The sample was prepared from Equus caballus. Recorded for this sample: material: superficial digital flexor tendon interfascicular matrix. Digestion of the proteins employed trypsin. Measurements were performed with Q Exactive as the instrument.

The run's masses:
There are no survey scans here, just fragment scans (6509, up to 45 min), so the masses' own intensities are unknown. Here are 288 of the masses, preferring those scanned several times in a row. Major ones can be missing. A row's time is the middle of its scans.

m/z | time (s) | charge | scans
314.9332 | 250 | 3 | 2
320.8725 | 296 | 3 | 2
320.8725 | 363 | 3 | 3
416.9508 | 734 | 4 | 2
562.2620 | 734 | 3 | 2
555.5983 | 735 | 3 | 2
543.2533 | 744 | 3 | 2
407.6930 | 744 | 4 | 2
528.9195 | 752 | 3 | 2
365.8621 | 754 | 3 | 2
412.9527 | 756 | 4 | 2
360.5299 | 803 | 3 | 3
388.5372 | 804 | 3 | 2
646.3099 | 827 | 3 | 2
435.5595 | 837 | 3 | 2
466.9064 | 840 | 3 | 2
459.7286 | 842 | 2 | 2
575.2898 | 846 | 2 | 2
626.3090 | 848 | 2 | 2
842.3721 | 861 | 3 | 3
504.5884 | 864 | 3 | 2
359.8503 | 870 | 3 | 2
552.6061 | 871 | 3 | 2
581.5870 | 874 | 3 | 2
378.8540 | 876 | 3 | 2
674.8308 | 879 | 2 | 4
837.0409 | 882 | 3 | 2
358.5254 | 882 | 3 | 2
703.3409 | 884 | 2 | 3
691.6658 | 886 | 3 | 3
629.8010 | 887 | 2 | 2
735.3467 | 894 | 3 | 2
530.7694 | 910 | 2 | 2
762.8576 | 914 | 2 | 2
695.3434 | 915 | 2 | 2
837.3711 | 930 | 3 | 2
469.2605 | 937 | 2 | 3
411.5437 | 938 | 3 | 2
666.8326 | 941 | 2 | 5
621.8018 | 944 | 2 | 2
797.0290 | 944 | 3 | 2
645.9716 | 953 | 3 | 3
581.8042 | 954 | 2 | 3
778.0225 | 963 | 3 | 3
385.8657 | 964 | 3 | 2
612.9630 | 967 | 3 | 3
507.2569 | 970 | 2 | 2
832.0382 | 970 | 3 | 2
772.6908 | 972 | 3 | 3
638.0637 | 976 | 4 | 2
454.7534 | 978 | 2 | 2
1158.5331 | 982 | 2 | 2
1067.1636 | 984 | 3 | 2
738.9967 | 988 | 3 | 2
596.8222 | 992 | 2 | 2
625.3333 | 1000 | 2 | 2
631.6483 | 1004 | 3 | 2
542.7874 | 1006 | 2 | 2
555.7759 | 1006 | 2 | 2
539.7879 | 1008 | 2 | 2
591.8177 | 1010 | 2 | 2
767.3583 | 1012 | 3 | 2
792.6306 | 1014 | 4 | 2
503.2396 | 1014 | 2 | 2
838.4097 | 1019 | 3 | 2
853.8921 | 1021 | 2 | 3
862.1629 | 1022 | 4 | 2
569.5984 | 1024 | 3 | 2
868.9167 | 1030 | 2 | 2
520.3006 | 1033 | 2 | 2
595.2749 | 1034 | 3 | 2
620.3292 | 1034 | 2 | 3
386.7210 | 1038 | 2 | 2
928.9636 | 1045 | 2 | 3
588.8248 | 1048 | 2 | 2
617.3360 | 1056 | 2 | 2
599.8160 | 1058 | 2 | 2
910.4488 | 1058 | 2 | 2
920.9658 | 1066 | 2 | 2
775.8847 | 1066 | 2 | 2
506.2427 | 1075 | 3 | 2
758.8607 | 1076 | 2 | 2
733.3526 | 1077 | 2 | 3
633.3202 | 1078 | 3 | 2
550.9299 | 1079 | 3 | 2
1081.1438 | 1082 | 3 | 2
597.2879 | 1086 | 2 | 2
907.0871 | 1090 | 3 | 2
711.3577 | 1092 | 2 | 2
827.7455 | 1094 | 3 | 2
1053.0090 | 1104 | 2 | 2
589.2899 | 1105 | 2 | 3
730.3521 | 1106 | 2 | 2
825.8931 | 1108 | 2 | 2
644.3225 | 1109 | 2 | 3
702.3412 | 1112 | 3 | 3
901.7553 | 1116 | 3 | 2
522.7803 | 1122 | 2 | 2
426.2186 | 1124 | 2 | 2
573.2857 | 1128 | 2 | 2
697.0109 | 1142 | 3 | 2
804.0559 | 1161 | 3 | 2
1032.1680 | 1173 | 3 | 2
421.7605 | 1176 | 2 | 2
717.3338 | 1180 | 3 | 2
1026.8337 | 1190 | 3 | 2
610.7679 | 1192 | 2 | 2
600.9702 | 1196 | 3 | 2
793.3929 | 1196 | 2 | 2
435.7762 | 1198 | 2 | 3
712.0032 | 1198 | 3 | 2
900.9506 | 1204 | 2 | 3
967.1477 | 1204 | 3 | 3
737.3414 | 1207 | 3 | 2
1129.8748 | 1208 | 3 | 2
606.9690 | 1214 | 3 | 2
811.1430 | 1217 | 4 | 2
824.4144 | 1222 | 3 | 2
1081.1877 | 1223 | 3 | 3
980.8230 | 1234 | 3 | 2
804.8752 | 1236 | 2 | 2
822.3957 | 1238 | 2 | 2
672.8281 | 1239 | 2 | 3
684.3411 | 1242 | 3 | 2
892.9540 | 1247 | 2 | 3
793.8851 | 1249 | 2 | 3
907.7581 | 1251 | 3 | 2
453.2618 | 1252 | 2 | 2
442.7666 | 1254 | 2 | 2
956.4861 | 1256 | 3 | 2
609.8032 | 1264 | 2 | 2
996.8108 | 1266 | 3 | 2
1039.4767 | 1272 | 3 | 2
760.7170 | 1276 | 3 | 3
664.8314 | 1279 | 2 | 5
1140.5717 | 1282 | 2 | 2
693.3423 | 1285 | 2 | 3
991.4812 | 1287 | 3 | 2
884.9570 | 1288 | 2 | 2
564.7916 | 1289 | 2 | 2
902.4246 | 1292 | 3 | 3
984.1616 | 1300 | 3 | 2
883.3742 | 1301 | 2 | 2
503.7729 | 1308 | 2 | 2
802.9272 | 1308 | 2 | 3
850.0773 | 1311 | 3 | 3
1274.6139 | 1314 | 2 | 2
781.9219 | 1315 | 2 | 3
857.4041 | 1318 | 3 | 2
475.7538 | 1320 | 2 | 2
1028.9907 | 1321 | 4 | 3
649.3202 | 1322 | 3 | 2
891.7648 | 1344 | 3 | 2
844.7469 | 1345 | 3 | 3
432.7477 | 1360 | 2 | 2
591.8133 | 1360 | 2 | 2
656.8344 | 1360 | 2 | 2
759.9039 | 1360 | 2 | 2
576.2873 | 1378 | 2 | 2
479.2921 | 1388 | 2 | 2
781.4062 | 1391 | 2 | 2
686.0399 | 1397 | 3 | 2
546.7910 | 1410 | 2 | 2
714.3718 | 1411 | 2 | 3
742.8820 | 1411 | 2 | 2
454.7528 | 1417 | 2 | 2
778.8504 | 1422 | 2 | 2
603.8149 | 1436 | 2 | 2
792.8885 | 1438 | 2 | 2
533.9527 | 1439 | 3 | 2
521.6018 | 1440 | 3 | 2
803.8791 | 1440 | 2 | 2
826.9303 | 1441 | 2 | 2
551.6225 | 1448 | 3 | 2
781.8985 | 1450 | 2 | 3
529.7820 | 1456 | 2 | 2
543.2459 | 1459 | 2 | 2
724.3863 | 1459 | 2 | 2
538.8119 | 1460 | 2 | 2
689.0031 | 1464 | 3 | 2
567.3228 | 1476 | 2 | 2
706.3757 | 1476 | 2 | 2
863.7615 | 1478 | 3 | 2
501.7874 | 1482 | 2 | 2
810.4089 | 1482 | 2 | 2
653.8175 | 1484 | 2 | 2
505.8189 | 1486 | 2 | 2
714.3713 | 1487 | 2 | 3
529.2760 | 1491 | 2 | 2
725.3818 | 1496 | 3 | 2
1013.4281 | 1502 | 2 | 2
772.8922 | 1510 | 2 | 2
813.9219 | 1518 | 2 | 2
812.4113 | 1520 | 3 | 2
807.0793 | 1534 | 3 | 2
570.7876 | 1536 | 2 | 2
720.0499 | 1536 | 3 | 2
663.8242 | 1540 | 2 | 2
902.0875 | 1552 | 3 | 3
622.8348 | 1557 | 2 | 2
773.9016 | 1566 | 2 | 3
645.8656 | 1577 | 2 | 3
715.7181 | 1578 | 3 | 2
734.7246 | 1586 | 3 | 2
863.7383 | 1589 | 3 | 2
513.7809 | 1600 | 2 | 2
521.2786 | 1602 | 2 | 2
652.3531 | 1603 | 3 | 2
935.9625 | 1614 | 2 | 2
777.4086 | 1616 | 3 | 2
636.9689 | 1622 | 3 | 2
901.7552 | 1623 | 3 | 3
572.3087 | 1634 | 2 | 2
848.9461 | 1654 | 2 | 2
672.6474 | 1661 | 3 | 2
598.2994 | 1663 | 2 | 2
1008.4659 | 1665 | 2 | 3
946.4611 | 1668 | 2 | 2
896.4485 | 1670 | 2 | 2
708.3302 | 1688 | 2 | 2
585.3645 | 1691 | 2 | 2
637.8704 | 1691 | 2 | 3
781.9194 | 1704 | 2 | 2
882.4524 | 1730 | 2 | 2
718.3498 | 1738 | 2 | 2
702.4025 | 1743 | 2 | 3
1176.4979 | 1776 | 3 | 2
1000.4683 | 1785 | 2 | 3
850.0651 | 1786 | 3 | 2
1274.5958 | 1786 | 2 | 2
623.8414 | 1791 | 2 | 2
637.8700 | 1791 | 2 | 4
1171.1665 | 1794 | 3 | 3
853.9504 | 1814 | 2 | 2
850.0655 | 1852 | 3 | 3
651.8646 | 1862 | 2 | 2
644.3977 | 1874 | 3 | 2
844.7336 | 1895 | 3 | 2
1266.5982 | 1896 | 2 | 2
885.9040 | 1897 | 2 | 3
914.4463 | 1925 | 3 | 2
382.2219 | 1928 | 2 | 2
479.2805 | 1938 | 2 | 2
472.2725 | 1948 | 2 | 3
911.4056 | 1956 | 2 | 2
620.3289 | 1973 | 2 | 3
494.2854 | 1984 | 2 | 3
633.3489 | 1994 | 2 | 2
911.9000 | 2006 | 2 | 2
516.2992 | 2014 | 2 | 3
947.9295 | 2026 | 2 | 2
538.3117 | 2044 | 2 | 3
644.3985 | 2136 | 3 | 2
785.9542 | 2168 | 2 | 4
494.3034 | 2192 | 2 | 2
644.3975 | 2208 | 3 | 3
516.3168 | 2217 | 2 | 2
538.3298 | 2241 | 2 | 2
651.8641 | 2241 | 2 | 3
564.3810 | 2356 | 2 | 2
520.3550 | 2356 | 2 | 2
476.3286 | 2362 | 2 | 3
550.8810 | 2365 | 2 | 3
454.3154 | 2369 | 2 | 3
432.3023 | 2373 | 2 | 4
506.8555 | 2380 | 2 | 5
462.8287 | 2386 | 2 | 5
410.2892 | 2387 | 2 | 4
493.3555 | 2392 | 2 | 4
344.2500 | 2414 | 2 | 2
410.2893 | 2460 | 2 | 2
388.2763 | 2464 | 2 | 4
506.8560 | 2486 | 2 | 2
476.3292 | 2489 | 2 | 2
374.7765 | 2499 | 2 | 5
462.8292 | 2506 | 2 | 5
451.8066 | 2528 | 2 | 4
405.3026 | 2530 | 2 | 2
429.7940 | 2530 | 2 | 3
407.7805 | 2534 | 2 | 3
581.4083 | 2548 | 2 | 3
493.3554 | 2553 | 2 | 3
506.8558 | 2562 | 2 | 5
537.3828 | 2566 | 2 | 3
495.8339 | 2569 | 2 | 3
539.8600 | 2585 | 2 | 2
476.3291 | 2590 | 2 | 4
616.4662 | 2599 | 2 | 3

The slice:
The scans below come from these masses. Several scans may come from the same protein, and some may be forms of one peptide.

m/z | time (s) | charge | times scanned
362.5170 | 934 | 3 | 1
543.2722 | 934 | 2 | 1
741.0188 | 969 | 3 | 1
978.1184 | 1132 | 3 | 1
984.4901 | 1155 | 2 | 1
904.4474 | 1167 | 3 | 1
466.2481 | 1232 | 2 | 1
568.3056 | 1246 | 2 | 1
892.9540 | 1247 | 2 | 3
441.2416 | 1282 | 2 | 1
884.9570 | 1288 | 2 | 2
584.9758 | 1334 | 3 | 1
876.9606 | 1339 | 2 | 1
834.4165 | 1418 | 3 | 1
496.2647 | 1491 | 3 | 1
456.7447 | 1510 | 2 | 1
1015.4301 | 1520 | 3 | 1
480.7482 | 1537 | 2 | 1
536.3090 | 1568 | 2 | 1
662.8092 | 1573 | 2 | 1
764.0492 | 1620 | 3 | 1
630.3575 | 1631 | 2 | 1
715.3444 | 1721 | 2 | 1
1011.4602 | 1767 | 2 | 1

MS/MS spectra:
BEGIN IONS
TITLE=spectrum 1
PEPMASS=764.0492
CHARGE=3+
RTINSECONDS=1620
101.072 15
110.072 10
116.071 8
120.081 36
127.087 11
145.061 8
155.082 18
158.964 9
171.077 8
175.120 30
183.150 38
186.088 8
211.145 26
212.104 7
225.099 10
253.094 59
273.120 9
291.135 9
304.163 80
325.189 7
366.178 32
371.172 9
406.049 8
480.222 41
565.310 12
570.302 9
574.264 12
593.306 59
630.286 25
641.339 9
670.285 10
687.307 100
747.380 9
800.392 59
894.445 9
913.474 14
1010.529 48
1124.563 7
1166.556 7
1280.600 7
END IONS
Peaks accounted for:
y1: 175.120
y2: 304.163
y5: 630.286
y6: 687.307
y7: 800.392
y8: 913.474
y9: 1010.529
y10: 1124.563
b2: 253.094
b3: 366.178
b4: 480.222
b5: 593.306
b7: 747.380
b8: 894.445
b11: 1166.556
b12: 1280.600
y6-NH3: 670.285
a2: 225.099
a5: 565.310
int PG-CO: 127.087
int SG: 145.061
int PG: 155.082
int LP-CO: 183.150
int GQ: 186.088
int LP: 211.145
int NP: 212.104
int SGQ: 273.120
int NLP: 325.189
int PGFSGQ: 574.264
Q immonium: 101.072
H immonium: 110.072
F immonium: 120.081
Top candidate: DHINLPGFSGQNPLIGPNDER (very high, 99%)
From: Purine nucleoside phosphorylase (LOC100072592, F7AZD1)

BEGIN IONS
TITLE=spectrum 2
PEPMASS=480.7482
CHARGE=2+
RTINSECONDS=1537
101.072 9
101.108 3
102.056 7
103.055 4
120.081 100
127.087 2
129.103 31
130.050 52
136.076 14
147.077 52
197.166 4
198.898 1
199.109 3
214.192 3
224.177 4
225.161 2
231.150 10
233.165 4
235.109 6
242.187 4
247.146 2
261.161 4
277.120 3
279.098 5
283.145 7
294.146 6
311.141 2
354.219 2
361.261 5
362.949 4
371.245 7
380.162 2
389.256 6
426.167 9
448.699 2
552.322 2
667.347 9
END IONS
Peaks accounted for:
y1: 147.077
y2: 294.146
b2: 242.187
b3: 389.256
b4: 552.322
b5: 667.347
y1-NH3: 130.050
y2-NH3: 277.120
b2-H2O: 224.177
b2-NH3: 225.161
b3-H2O: 371.245
a1: 101.108
a2: 214.192
a3: 361.261
int LF-CO: 233.165
int LF: 261.161
int YD: 279.098
int FY-CO: 283.145
int FY: 311.141
int FYD: 426.167
Q immonium: 101.072
F immonium: 120.081
Y immonium: 136.076
Top candidate: KLFYDFQ (very high, 99%)
From: Tryptophan--tRNA ligase, cytoplasmic (WARS1, A0A9L0R368)

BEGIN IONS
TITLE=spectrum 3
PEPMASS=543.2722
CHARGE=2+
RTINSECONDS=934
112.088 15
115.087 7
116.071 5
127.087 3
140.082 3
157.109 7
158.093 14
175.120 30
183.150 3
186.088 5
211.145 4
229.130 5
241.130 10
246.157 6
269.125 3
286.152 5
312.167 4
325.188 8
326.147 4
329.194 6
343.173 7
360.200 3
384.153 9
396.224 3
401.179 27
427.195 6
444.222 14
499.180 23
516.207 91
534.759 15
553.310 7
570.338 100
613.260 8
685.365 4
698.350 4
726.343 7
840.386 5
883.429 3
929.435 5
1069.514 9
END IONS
Peaks accounted for:
y1: 175.120
y2: 246.157
y3: 360.200
y5: 570.338
y6: 685.365
y8: 929.435
b2: 286.152
b3: 401.179
b4: 516.207
b5: 613.260
b6: 726.343
b7: 840.386
y1-H2O: 157.109
y1-NH3: 158.093
y2-NH3: 229.130
y3-NH3: 343.173
y5-NH3: 553.310
b2-NH3: 269.125
b3-NH3: 384.153
b4-NH3: 499.180
a6: 698.350
p-NH3^2: 534.759
int PL-CO: 183.150
int NA: 186.088
int PL: 211.145
int PLN: 325.188
int PLNA: 396.224
R-NH3 immonium: 112.088
Top candidate: REDDPLNAR (very high, 99%)
From: Collagen alpha-2(VI) chain (COL6A2, A0A9L0T114)

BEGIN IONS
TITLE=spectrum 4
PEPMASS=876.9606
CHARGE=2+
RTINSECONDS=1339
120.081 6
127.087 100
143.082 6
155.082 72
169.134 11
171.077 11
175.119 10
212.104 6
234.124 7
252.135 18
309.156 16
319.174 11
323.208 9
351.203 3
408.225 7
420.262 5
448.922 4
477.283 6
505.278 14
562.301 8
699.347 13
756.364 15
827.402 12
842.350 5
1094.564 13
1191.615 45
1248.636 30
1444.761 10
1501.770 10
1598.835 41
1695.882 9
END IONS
Peaks accounted for:
y1: 175.119
y3: 319.174
y7: 699.347
y8: 756.364
y9: 827.402
y12: 1094.564
y13: 1191.615
y14: 1248.636
y16: 1444.761
y17: 1501.770
y18: 1598.835
y19: 1695.882
b2: 155.082
b3: 252.135
b4: 309.156
b6: 505.278
b7: 562.301
b3-H2O: 234.124
a2: 127.087
a6: 477.283
int PGPV: 351.203
int PGPVG: 408.225
Top candidate: GPPGPVGPPGLAGPPGESGR (very high, 99%)
From: Collagen type I alpha 1 chain (COL1A1, A0A9L0RB71)

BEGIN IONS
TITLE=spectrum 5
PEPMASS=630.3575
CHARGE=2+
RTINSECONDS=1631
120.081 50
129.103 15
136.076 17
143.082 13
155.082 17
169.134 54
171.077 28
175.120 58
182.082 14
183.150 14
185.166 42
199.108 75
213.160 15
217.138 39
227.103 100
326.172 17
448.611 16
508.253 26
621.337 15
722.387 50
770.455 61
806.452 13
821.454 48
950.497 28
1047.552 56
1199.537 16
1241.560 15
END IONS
Peaks accounted for:
y1: 175.120
y4: 508.253
y5: 621.337
y6: 722.387
y7: 821.454
y8: 950.497
y9: 1047.552
b2: 213.160
a2: 185.166
int PE-CO: 199.108
int PE: 227.103
int VPE: 326.172
F immonium: 120.081
Top candidate: LVPEVTLFGER (very high, 99%)
From: Integrin alpha-7 (ITGA7, F7BE10)

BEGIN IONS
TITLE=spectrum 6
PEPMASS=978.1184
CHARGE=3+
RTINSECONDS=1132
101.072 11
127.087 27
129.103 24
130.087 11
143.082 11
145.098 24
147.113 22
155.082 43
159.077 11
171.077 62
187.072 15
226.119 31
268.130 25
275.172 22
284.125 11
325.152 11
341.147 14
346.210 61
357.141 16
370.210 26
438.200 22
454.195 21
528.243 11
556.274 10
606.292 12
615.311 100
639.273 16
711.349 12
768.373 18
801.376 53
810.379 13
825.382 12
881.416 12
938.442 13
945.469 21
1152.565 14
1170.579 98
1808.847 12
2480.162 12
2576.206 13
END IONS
Peaks accounted for:
y1: 147.113
y3: 275.172
y4: 346.210
y7: 615.311
y9: 801.376
y13: 1170.579
y20: 1808.847
y29: 2576.206
b2: 187.072
b4: 357.141
b5: 454.195
y1-H2O: 129.103
y1-NH3: 130.087
y13-H2O: 1152.565
a2: 159.077
int GP-CO: 127.087
int P(+15.99)G-CO: 143.082
int GP: 155.082
int P(+15.99)G: 171.077
int GPA: 226.119
int P(+15.99)GP: 268.130
int GEP: 284.125
int GPP(+15.99)G: 325.152
int GEPG: 341.147
int P(+15.99)GAK: 370.210
int P(+15.99)GPP(+15.99)G: 438.200
int P(+15.99)GAKGE: 556.274
Q immonium: 101.072
Top candidate: GEP(+15.99)GPP(+15.99)GPAGFAGPP(+15.99)GADGQP(+15.99)GAKGEPGDAGAK (very low, 20%); alternatively GEPGPP(+15.99)GP(+15.99)AGFAGPP(+15.99)GADGQP(+15.99)GAKGEPGDAGAK (very low, 5%); alternatively GEPGP(+15.99)P(+15.99)GPAGFAGPP(+15.99)GADGQP(+15.99)GAKGEPGDAGAK (very low, 5%); alternatively something else (moderate, 70%)
From: Collagen type I alpha 1 chain (COL1A1, A0A9L0RB71), if the peptide is right

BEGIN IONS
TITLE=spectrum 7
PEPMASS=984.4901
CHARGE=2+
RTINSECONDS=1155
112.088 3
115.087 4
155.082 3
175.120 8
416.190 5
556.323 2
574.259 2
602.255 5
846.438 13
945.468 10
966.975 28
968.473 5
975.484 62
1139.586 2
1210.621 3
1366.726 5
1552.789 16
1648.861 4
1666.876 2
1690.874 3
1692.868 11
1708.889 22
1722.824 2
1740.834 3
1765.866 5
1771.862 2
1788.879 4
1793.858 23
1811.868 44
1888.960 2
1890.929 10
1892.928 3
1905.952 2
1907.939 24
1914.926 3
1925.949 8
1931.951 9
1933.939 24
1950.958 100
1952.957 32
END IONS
Peaks accounted for: no assignments
Top candidate: not identified

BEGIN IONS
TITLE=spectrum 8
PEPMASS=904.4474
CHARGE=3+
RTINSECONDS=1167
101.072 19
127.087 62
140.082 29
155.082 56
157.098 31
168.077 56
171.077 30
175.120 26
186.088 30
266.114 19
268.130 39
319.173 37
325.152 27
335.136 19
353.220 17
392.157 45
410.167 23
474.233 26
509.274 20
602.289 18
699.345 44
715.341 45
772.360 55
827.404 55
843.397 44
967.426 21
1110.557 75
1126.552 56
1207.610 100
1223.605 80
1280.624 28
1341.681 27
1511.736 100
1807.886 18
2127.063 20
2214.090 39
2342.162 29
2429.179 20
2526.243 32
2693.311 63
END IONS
Peaks accounted for:
y1: 175.120
y3: 319.173
y6: 602.289
y7: 715.341
y8: 772.360
y9: 843.397
y12: 1126.552
y13: 1223.605
y14: 1280.624
y23: 2127.063
y24: 2214.090
y26: 2342.162
y27: 2429.179
y28: 2526.243
b2: 186.088
b2-H2O: 168.077
b3-NH3: 266.114
b5-NH3: 410.167
b11-NH3: 967.426
a1: 101.072
int GP-CO: 127.087
int GP: 155.082
int VG: 157.098
int P(+15.99)G: 171.077
int GPP(+15.99): 268.130
int GPP(+15.99)G: 325.152
int PP(+15.99)GLAG: 509.274
Top candidate: QGPSGASGERGPPGPVGPP(+15.99)GLAGP(+15.99)PGESGR (very low, 20%); alternatively QGPSGASGERGPPGPVGPP(+15.99)GLAGPP(+15.99)GESGR (very low, 10%); alternatively something else (moderate, 70%)
From: Collagen type I alpha 1 chain (COL1A1, A0A9L0RB71), if the peptide is right

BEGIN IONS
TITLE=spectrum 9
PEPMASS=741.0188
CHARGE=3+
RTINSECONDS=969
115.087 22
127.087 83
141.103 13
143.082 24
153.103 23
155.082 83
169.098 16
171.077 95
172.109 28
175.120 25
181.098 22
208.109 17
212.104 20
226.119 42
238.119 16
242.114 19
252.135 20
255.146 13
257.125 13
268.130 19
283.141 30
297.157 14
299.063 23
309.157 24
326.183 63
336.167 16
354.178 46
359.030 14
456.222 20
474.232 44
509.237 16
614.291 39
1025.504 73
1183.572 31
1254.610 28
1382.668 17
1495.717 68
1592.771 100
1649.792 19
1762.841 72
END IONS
Peaks accounted for: no assignments
Top candidate: no confident match

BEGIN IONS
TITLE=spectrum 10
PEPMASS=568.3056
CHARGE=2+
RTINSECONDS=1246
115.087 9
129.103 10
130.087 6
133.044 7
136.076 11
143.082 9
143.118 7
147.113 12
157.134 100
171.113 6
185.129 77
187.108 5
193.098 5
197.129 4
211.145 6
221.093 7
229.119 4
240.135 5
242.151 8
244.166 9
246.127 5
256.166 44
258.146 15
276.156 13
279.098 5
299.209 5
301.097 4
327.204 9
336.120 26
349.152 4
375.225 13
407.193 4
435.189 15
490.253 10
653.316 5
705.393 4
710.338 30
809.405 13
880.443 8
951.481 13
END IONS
Peaks accounted for:
y1: 147.113
y2: 276.156
y3: 375.225
y4: 490.253
y5: 653.316
y6: 710.338
y7: 809.405
y8: 880.443
y9: 951.481
b2: 185.129
b3: 256.166
b4: 327.204
y1-H2O: 129.103
y1-NH3: 130.087
y2-H2O: 258.146
a2: 157.134
a4: 299.209
int AA-CO: 115.087
int AA: 143.082
int AV-CO: 143.118
int AV: 171.113
int GY-CO: 193.098
int GY: 221.093
int VE: 229.119
int AAV: 242.151
int YD: 279.098
int GYD: 336.120
int VGYD: 435.189
Y immonium: 136.076
Top candidate: ALAAVGYDVEK (very high, 99%)
From: a variant or close relative of H1.4 linker histone, cluster member (H1-4, A0A3Q2GXE1)

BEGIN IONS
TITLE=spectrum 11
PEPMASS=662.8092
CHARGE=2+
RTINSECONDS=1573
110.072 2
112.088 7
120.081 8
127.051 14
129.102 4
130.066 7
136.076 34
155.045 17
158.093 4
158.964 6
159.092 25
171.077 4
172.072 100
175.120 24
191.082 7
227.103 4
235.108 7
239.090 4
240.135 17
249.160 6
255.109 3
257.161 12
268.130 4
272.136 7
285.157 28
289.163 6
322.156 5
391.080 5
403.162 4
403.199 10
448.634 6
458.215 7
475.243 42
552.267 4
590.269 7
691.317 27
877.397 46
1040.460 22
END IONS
Peaks accounted for:
y1: 175.120
y2: 289.163
y3: 475.243
y4: 590.269
y5: 691.317
y6: 877.397
y7: 1040.460
b2: 172.072
b3: 285.157
y1-NH3: 158.093
y2-NH3: 272.136
y3-NH3: 458.215
b2-NH3: 155.045
b3-NH3: 268.130
a3: 257.161
int WTD: 403.162
R-NH3 immonium: 112.088
Y immonium: 136.076
W immonium: 159.092
Top candidate: GNLYWTDWNR (very high, 99%)
From: Nidogen-1 (NID1, F6XH19)

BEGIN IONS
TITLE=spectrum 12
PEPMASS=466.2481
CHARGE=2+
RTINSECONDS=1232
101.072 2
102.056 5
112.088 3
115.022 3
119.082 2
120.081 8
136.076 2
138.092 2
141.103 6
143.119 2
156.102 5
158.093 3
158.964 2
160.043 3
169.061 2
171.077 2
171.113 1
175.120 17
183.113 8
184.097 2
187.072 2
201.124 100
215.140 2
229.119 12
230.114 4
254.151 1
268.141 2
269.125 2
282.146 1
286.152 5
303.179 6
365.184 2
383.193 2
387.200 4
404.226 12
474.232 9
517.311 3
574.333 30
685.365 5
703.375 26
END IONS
Peaks accounted for:
y1: 175.120
y2: 303.179
y3: 404.226
y4: 517.311
y5: 574.333
y6: 703.375
b2: 229.119
y1-NH3: 158.093
y2-NH3: 286.152
y3-NH3: 387.200
y6-H2O: 685.365
a2: 201.124
int GL-CO: 143.119
int EG-H2O: 169.061
int GL: 171.113
int EG: 187.072
int LT: 215.140
int TQ: 230.114
Q immonium: 101.072
E immonium: 102.056
R-NH3 immonium: 112.088
Top candidate: DLEGLTQR (very high, 99%)
From: Myosin-9 (MYH9, F6X485)

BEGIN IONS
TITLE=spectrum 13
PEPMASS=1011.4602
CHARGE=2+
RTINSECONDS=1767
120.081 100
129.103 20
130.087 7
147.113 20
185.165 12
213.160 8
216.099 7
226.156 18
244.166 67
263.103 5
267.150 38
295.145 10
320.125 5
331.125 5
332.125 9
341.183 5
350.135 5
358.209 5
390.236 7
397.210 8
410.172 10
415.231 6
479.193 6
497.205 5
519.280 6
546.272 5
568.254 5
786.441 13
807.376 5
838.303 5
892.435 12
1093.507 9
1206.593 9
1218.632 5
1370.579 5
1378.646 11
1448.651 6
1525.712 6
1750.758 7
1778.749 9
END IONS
Peaks accounted for: no assignments
Top candidate: unknown

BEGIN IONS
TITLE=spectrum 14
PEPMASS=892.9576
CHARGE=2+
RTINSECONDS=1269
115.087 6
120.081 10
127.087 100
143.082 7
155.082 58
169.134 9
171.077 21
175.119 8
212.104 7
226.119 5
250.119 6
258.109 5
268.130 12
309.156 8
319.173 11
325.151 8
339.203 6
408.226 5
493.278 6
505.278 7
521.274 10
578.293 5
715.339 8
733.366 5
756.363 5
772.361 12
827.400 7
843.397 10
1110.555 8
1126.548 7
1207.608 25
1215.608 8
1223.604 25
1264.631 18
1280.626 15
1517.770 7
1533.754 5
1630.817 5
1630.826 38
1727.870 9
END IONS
Against scan 4, this peptide measures about 31.99 Da heavier. Shared peaks include that scan's b2, y1 and y3. Shifted by that mass: scan 4's y18 to 1630.817, y19 to 1727.870.
Peaks accounted for:
y1: 175.119
y3: 319.173
y7: 715.339
y8: 772.361
y9: 843.397
y12: 1110.555
y13: 1207.608
y14: 1264.631
y17: 1517.770
y18: 1630.817
y19: 1727.870
b2: 155.082
b3: 268.130
b4: 325.151
b6: 521.274
b7: 578.293
b3-H2O: 250.119
a2: 127.087
a6: 493.278
int P(+15.99)G-CO: 143.082
int P(+15.99)G: 171.077
int AGP: 226.119
int GPPG: 309.156
int PGLA: 339.203
int PVGPPG: 505.278
Top candidate: GPP(+15.99)GPVGPPGLAGPP(+15.99)GESGR (moderate, 70%); alternatively something else (very low, 30%)
From: Collagen type I alpha 1 chain (COL1A1, A0A9L0RB71), if the peptide is right

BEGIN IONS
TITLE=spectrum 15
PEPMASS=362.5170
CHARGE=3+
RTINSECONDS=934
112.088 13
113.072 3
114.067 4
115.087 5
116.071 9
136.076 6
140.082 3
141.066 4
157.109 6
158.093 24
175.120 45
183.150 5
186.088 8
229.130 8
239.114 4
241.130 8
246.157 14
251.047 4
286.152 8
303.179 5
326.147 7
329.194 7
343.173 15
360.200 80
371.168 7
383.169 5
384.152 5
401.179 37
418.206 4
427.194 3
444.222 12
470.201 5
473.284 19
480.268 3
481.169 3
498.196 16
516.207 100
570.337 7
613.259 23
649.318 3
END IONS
The same neutral mass as scan 3, at another charge and at about the same time. The peaks in common include that scan's b2, b3, b4, b5, y1, y2, y3 and y5.
Peaks accounted for:
y1: 175.120
y2: 246.157
y3: 360.200
y4: 473.284
y5: 570.337
b2: 286.152
b3: 401.179
b4: 516.207
b5: 613.259
y1-H2O: 157.109
y1-NH3: 158.093
y2-NH3: 229.130
y3-NH3: 343.173
b3-H2O: 383.169
b3-NH3: 384.152
b4-H2O: 498.196
int NA: 186.088
R-NH3 immonium: 112.088
Top candidate: REDDPLNAR (very high, 99%)
From: Collagen alpha-2(VI) chain (COL6A2, A0A9L0T114)

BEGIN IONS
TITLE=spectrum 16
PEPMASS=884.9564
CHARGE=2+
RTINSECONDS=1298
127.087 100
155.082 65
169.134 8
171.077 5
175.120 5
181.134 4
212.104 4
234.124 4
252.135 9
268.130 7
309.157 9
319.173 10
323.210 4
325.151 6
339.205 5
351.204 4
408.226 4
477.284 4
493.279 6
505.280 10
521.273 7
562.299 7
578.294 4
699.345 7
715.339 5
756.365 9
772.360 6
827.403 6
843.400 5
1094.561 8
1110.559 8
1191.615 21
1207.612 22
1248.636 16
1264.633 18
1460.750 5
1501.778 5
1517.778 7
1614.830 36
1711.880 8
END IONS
Peaks accounted for:
y1: 175.120
y3: 319.173
y7: 699.345
y8: 756.365
y9: 827.403
y12: 1110.559
y13: 1207.612
y14: 1264.633
y16: 1460.750
y17: 1517.778
y18: 1614.830
y19: 1711.880
b2: 155.082
b3: 252.135
b4: 309.157
b6: 505.280
b7: 562.299
b3-H2O: 234.124
a2: 127.087
a6: 477.284
int P(+15.99)G: 171.077
int GPP(+15.99): 268.130
int GPP(+15.99)G: 325.151
int LAGP: 339.205
int PGPV: 351.204
int PGPVG: 408.226
int PVGPP(+15.99)G: 521.273
Top candidate: GPPGPVGPP(+15.99)GLAGPPGESGR (very low, 35%); alternatively GPPGPVGPPGLAGPP(+15.99)GESGR (very low, 30%); alternatively something else (very low, 35%)
From: Collagen type I alpha 1 chain (COL1A1, A0A9L0RB71), if the peptide is right

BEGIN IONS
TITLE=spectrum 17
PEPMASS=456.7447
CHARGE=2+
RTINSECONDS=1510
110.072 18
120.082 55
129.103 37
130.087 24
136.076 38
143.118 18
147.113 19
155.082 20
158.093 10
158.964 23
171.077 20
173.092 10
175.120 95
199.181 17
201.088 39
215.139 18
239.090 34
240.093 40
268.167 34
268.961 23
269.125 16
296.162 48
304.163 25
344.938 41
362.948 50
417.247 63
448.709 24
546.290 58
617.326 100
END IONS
Peaks accounted for:
y1: 175.120
y2: 304.163
y3: 417.247
y4: 546.290
y5: 617.326
b3: 296.162
y1-NH3: 158.093
a2: 155.082
a3: 268.167
int AE-CO: 173.092
int AE: 201.088
Top candidate: (-17.03)-QAIAELER (very high, 99%)
From: Plectin (PLEC, A0A9L0RSR0)

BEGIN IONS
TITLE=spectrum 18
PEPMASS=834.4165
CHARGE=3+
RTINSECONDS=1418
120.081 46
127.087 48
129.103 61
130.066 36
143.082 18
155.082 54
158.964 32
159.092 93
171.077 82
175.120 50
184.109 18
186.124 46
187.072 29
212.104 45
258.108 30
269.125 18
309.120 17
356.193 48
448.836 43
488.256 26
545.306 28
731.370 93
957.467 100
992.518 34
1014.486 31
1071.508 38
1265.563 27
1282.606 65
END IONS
Peaks accounted for: no assignments
Top candidate: unidentified

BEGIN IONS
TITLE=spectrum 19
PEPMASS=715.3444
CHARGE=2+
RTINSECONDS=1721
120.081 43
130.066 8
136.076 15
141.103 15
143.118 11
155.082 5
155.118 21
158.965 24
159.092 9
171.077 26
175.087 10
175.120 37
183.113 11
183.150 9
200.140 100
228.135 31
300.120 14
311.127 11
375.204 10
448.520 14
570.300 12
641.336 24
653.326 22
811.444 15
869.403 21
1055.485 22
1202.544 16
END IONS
Peaks accounted for:
y1: 175.120
y5: 653.326
y7: 869.403
y8: 1055.485
y9: 1202.544
b2: 228.135
b3: 375.204
a2: 200.140
F immonium: 120.081
Y immonium: 136.076
W immonium: 159.092
Top candidate: NIFWTDSYLDR (very high, 99%)
From: Nidogen-1 (NID1, F6XH19)

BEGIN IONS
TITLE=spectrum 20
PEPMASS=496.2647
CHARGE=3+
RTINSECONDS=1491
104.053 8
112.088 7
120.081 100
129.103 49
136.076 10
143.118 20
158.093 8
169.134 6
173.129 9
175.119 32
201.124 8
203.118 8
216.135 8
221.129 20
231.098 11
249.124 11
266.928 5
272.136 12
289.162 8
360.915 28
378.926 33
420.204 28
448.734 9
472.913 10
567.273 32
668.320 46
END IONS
Peaks accounted for:
y1: 175.119
y2: 289.162
y3: 420.204
y4: 567.273
y5: 668.320
b2: 201.124
y1-NH3: 158.093
y2-NH3: 272.136
a2: 173.129
int SK: 216.135
int TF-CO: 221.129
int TE: 231.098
int TF: 249.124
M immonium: 104.053
R-NH3 immonium: 112.088
F immonium: 120.081
Top candidate: LSKTEFLTFMNR (very high, 99%)
From: Protein S100 (S100A11, F7BND9)

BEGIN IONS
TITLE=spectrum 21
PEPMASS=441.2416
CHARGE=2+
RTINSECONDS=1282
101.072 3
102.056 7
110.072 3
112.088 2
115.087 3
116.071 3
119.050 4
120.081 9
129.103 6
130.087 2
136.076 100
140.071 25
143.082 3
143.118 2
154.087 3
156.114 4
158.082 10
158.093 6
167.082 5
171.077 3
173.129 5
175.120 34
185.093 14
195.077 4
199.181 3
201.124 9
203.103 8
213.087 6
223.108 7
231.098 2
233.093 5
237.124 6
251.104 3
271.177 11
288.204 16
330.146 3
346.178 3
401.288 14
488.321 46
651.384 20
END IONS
Peaks accounted for:
y1: 175.120
y2: 288.204
y3: 401.288
y4: 488.321
y5: 651.384
b2: 231.098
y1-NH3: 158.093
y2-NH3: 271.177
b2-H2O: 213.087
a1: 102.056
a2: 203.103
int SL-CO: 173.129
int SL: 201.124
int YS-CO: 223.108
int YS-H2O: 233.093
int YS: 251.104
R-NH3 immonium: 112.088
Y immonium: 136.076
Top candidate: ETYSLLR (very high, 99%)
From: Plectin (PLEC, A0A9L0RSR0)

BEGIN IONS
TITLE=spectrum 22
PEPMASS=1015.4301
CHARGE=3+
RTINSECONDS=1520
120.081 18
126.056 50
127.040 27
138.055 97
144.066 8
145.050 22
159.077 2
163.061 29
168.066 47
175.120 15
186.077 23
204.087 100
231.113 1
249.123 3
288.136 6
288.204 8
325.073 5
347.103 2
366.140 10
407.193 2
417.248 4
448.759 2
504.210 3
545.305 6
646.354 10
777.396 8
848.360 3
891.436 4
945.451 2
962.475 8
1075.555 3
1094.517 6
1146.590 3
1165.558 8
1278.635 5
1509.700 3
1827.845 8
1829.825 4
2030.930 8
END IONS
Peaks accounted for:
y1: 175.120
y2: 288.204
y3: 417.248
y4: 545.305
y5: 646.354
y6: 777.396
y7: 891.436
y8: 962.475
y9: 1075.555
y10: 1146.590
b2: 159.077
b4: 407.193
y8-NH3: 945.451
b3-H2O: 288.136
b5-H2O: 504.210
b8-H2O: 848.360
ox HexNAc fragment: 138.055
ox HexNAc fragment: 144.066
ox HexNAc-2H2O: 168.066
ox HexNAc-H2O: 186.077
ox HexNAc: 204.087
ox HexHexNAc: 366.140
Y0: 1827.845
Y1: 2030.930
int TF-H2O: 231.113
int TF: 249.123
int DC(+57.02)A: 347.103
F immonium: 120.081
Top candidate: GTFTDC(+57.02)ALAN(+1216.42)MTQEIR (high, 90%)
From: Collagen alpha-2(VI) chain (COL6A2, A0A9L0T114)

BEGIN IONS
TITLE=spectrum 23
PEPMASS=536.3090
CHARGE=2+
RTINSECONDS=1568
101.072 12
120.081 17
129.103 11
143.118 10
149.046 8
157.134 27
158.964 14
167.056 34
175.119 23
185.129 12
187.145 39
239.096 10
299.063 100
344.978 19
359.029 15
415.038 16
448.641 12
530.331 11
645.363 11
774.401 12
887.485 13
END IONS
Peaks accounted for:
y1: 175.119
y4: 530.331
y5: 645.363
y6: 774.401
y7: 887.485
b2: 185.129
a2: 157.134
Top candidate: ALLEDELLR (very high, 99%)
From: Synemin (SYNM, A0A9L0S1K2)

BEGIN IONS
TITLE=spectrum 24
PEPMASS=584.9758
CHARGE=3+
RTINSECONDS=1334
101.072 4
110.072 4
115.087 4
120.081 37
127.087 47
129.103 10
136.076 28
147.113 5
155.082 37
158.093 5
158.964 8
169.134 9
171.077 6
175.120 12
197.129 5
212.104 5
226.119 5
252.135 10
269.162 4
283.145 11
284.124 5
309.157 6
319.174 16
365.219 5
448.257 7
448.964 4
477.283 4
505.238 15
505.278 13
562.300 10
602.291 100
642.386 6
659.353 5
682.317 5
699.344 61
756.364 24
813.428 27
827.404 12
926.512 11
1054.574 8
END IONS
Same neutral mass as scan 4, in a different charge state and at about the same time. The peaks in common include that scan's b4, b6, b7, y1, y3, y7, y8 and y9.
Peaks accounted for:
y1: 175.120
y3: 319.174
y5: 505.238
y6: 602.291
y7: 699.344
y8: 756.364
y9: 827.404
b2: 155.082
b3: 252.135
b4: 309.157
b6: 505.278
b7: 562.300
b8: 659.353
b10: 813.428
b11: 926.512
b13: 1054.574
y1-NH3: 158.093
y7-NH3: 682.317
a2: 127.087
a6: 477.283
int PV-CO: 169.134
int PV: 197.129
int AGP: 226.119
int PGE: 284.124
int PPGL: 365.219
int PPGPV: 448.257
Top candidate: GPPGPVGPPGLAGPPGESGR (very high, 99%)
From: Collagen type I alpha 1 chain (COL1A1, A0A9L0RB71)

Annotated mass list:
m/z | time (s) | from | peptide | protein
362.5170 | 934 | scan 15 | REDDPLNAR | COL6A2
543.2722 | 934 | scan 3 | REDDPLNAR | COL6A2
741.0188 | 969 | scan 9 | not assigned | -
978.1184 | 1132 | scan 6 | GEP(+15.99)GPP(+15.99)GPAGFAGPP(+15.99)GADGQP(+15.99)GAKGEPGDAGAK (only a guess) | COL1A1, if the peptide is right
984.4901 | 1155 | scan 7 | not assigned | -
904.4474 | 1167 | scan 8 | QGPSGASGERGPPGPVGPP(+15.99)GLAGP(+15.99)PGESGR (only a guess) | COL1A1, if the peptide is right
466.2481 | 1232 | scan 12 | DLEGLTQR | MYH9
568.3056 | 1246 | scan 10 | ALAAVGYDVEK | a variant or close relative of H1-4
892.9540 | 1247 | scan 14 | GPP(+15.99)GPVGPPGLAGPP(+15.99)GESGR (uncertain) | COL1A1, if the peptide is right
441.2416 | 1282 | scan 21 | ETYSLLR | PLEC
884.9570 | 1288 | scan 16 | GPPGPVGPP(+15.99)GLAGPPGESGR (only a guess) | COL1A1, if the peptide is right
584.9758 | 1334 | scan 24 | GPPGPVGPPGLAGPPGESGR | COL1A1
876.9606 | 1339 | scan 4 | GPPGPVGPPGLAGPPGESGR | COL1A1
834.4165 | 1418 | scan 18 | not assigned | -
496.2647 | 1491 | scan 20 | LSKTEFLTFMNR | S100A11
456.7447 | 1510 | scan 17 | (-17.03)-QAIAELER | PLEC
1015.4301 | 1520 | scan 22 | GTFTDC(+57.02)ALAN(+1216.42)MTQEIR | COL6A2
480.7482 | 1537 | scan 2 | KLFYDFQ | WARS1
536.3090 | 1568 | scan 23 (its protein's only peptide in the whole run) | ALLEDELLR | SYNM (rests on one peptide)
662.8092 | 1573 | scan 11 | GNLYWTDWNR | NID1
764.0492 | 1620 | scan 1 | DHINLPGFSGQNPLIGPNDER | Purine nucleoside phosphorylase (F7AZD1)
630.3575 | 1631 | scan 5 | LVPEVTLFGER | ITGA7
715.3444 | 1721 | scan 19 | NIFWTDSYLDR | NID1
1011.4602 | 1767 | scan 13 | not assigned | -

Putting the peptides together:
- Scans 3, 15 and 22: 2 peptides of Collagen alpha-2(VI) chain (COL6A2, A0A9L0T114). These scans cover residues 127-142 and 863-871 of its 1014 residues.
- Scans 11 and 19: 2 peptides of Nidogen-1 (NID1, F6XH19). These scans cover residues 1053-1063 and 1095-1104 of its 1266 residues.
- Scans 17 and 21: 2 peptides of Plectin (PLEC, A0A9L0RSR0). These scans cover residues 2680-2687 and 3891-3897 of its 4777 residues.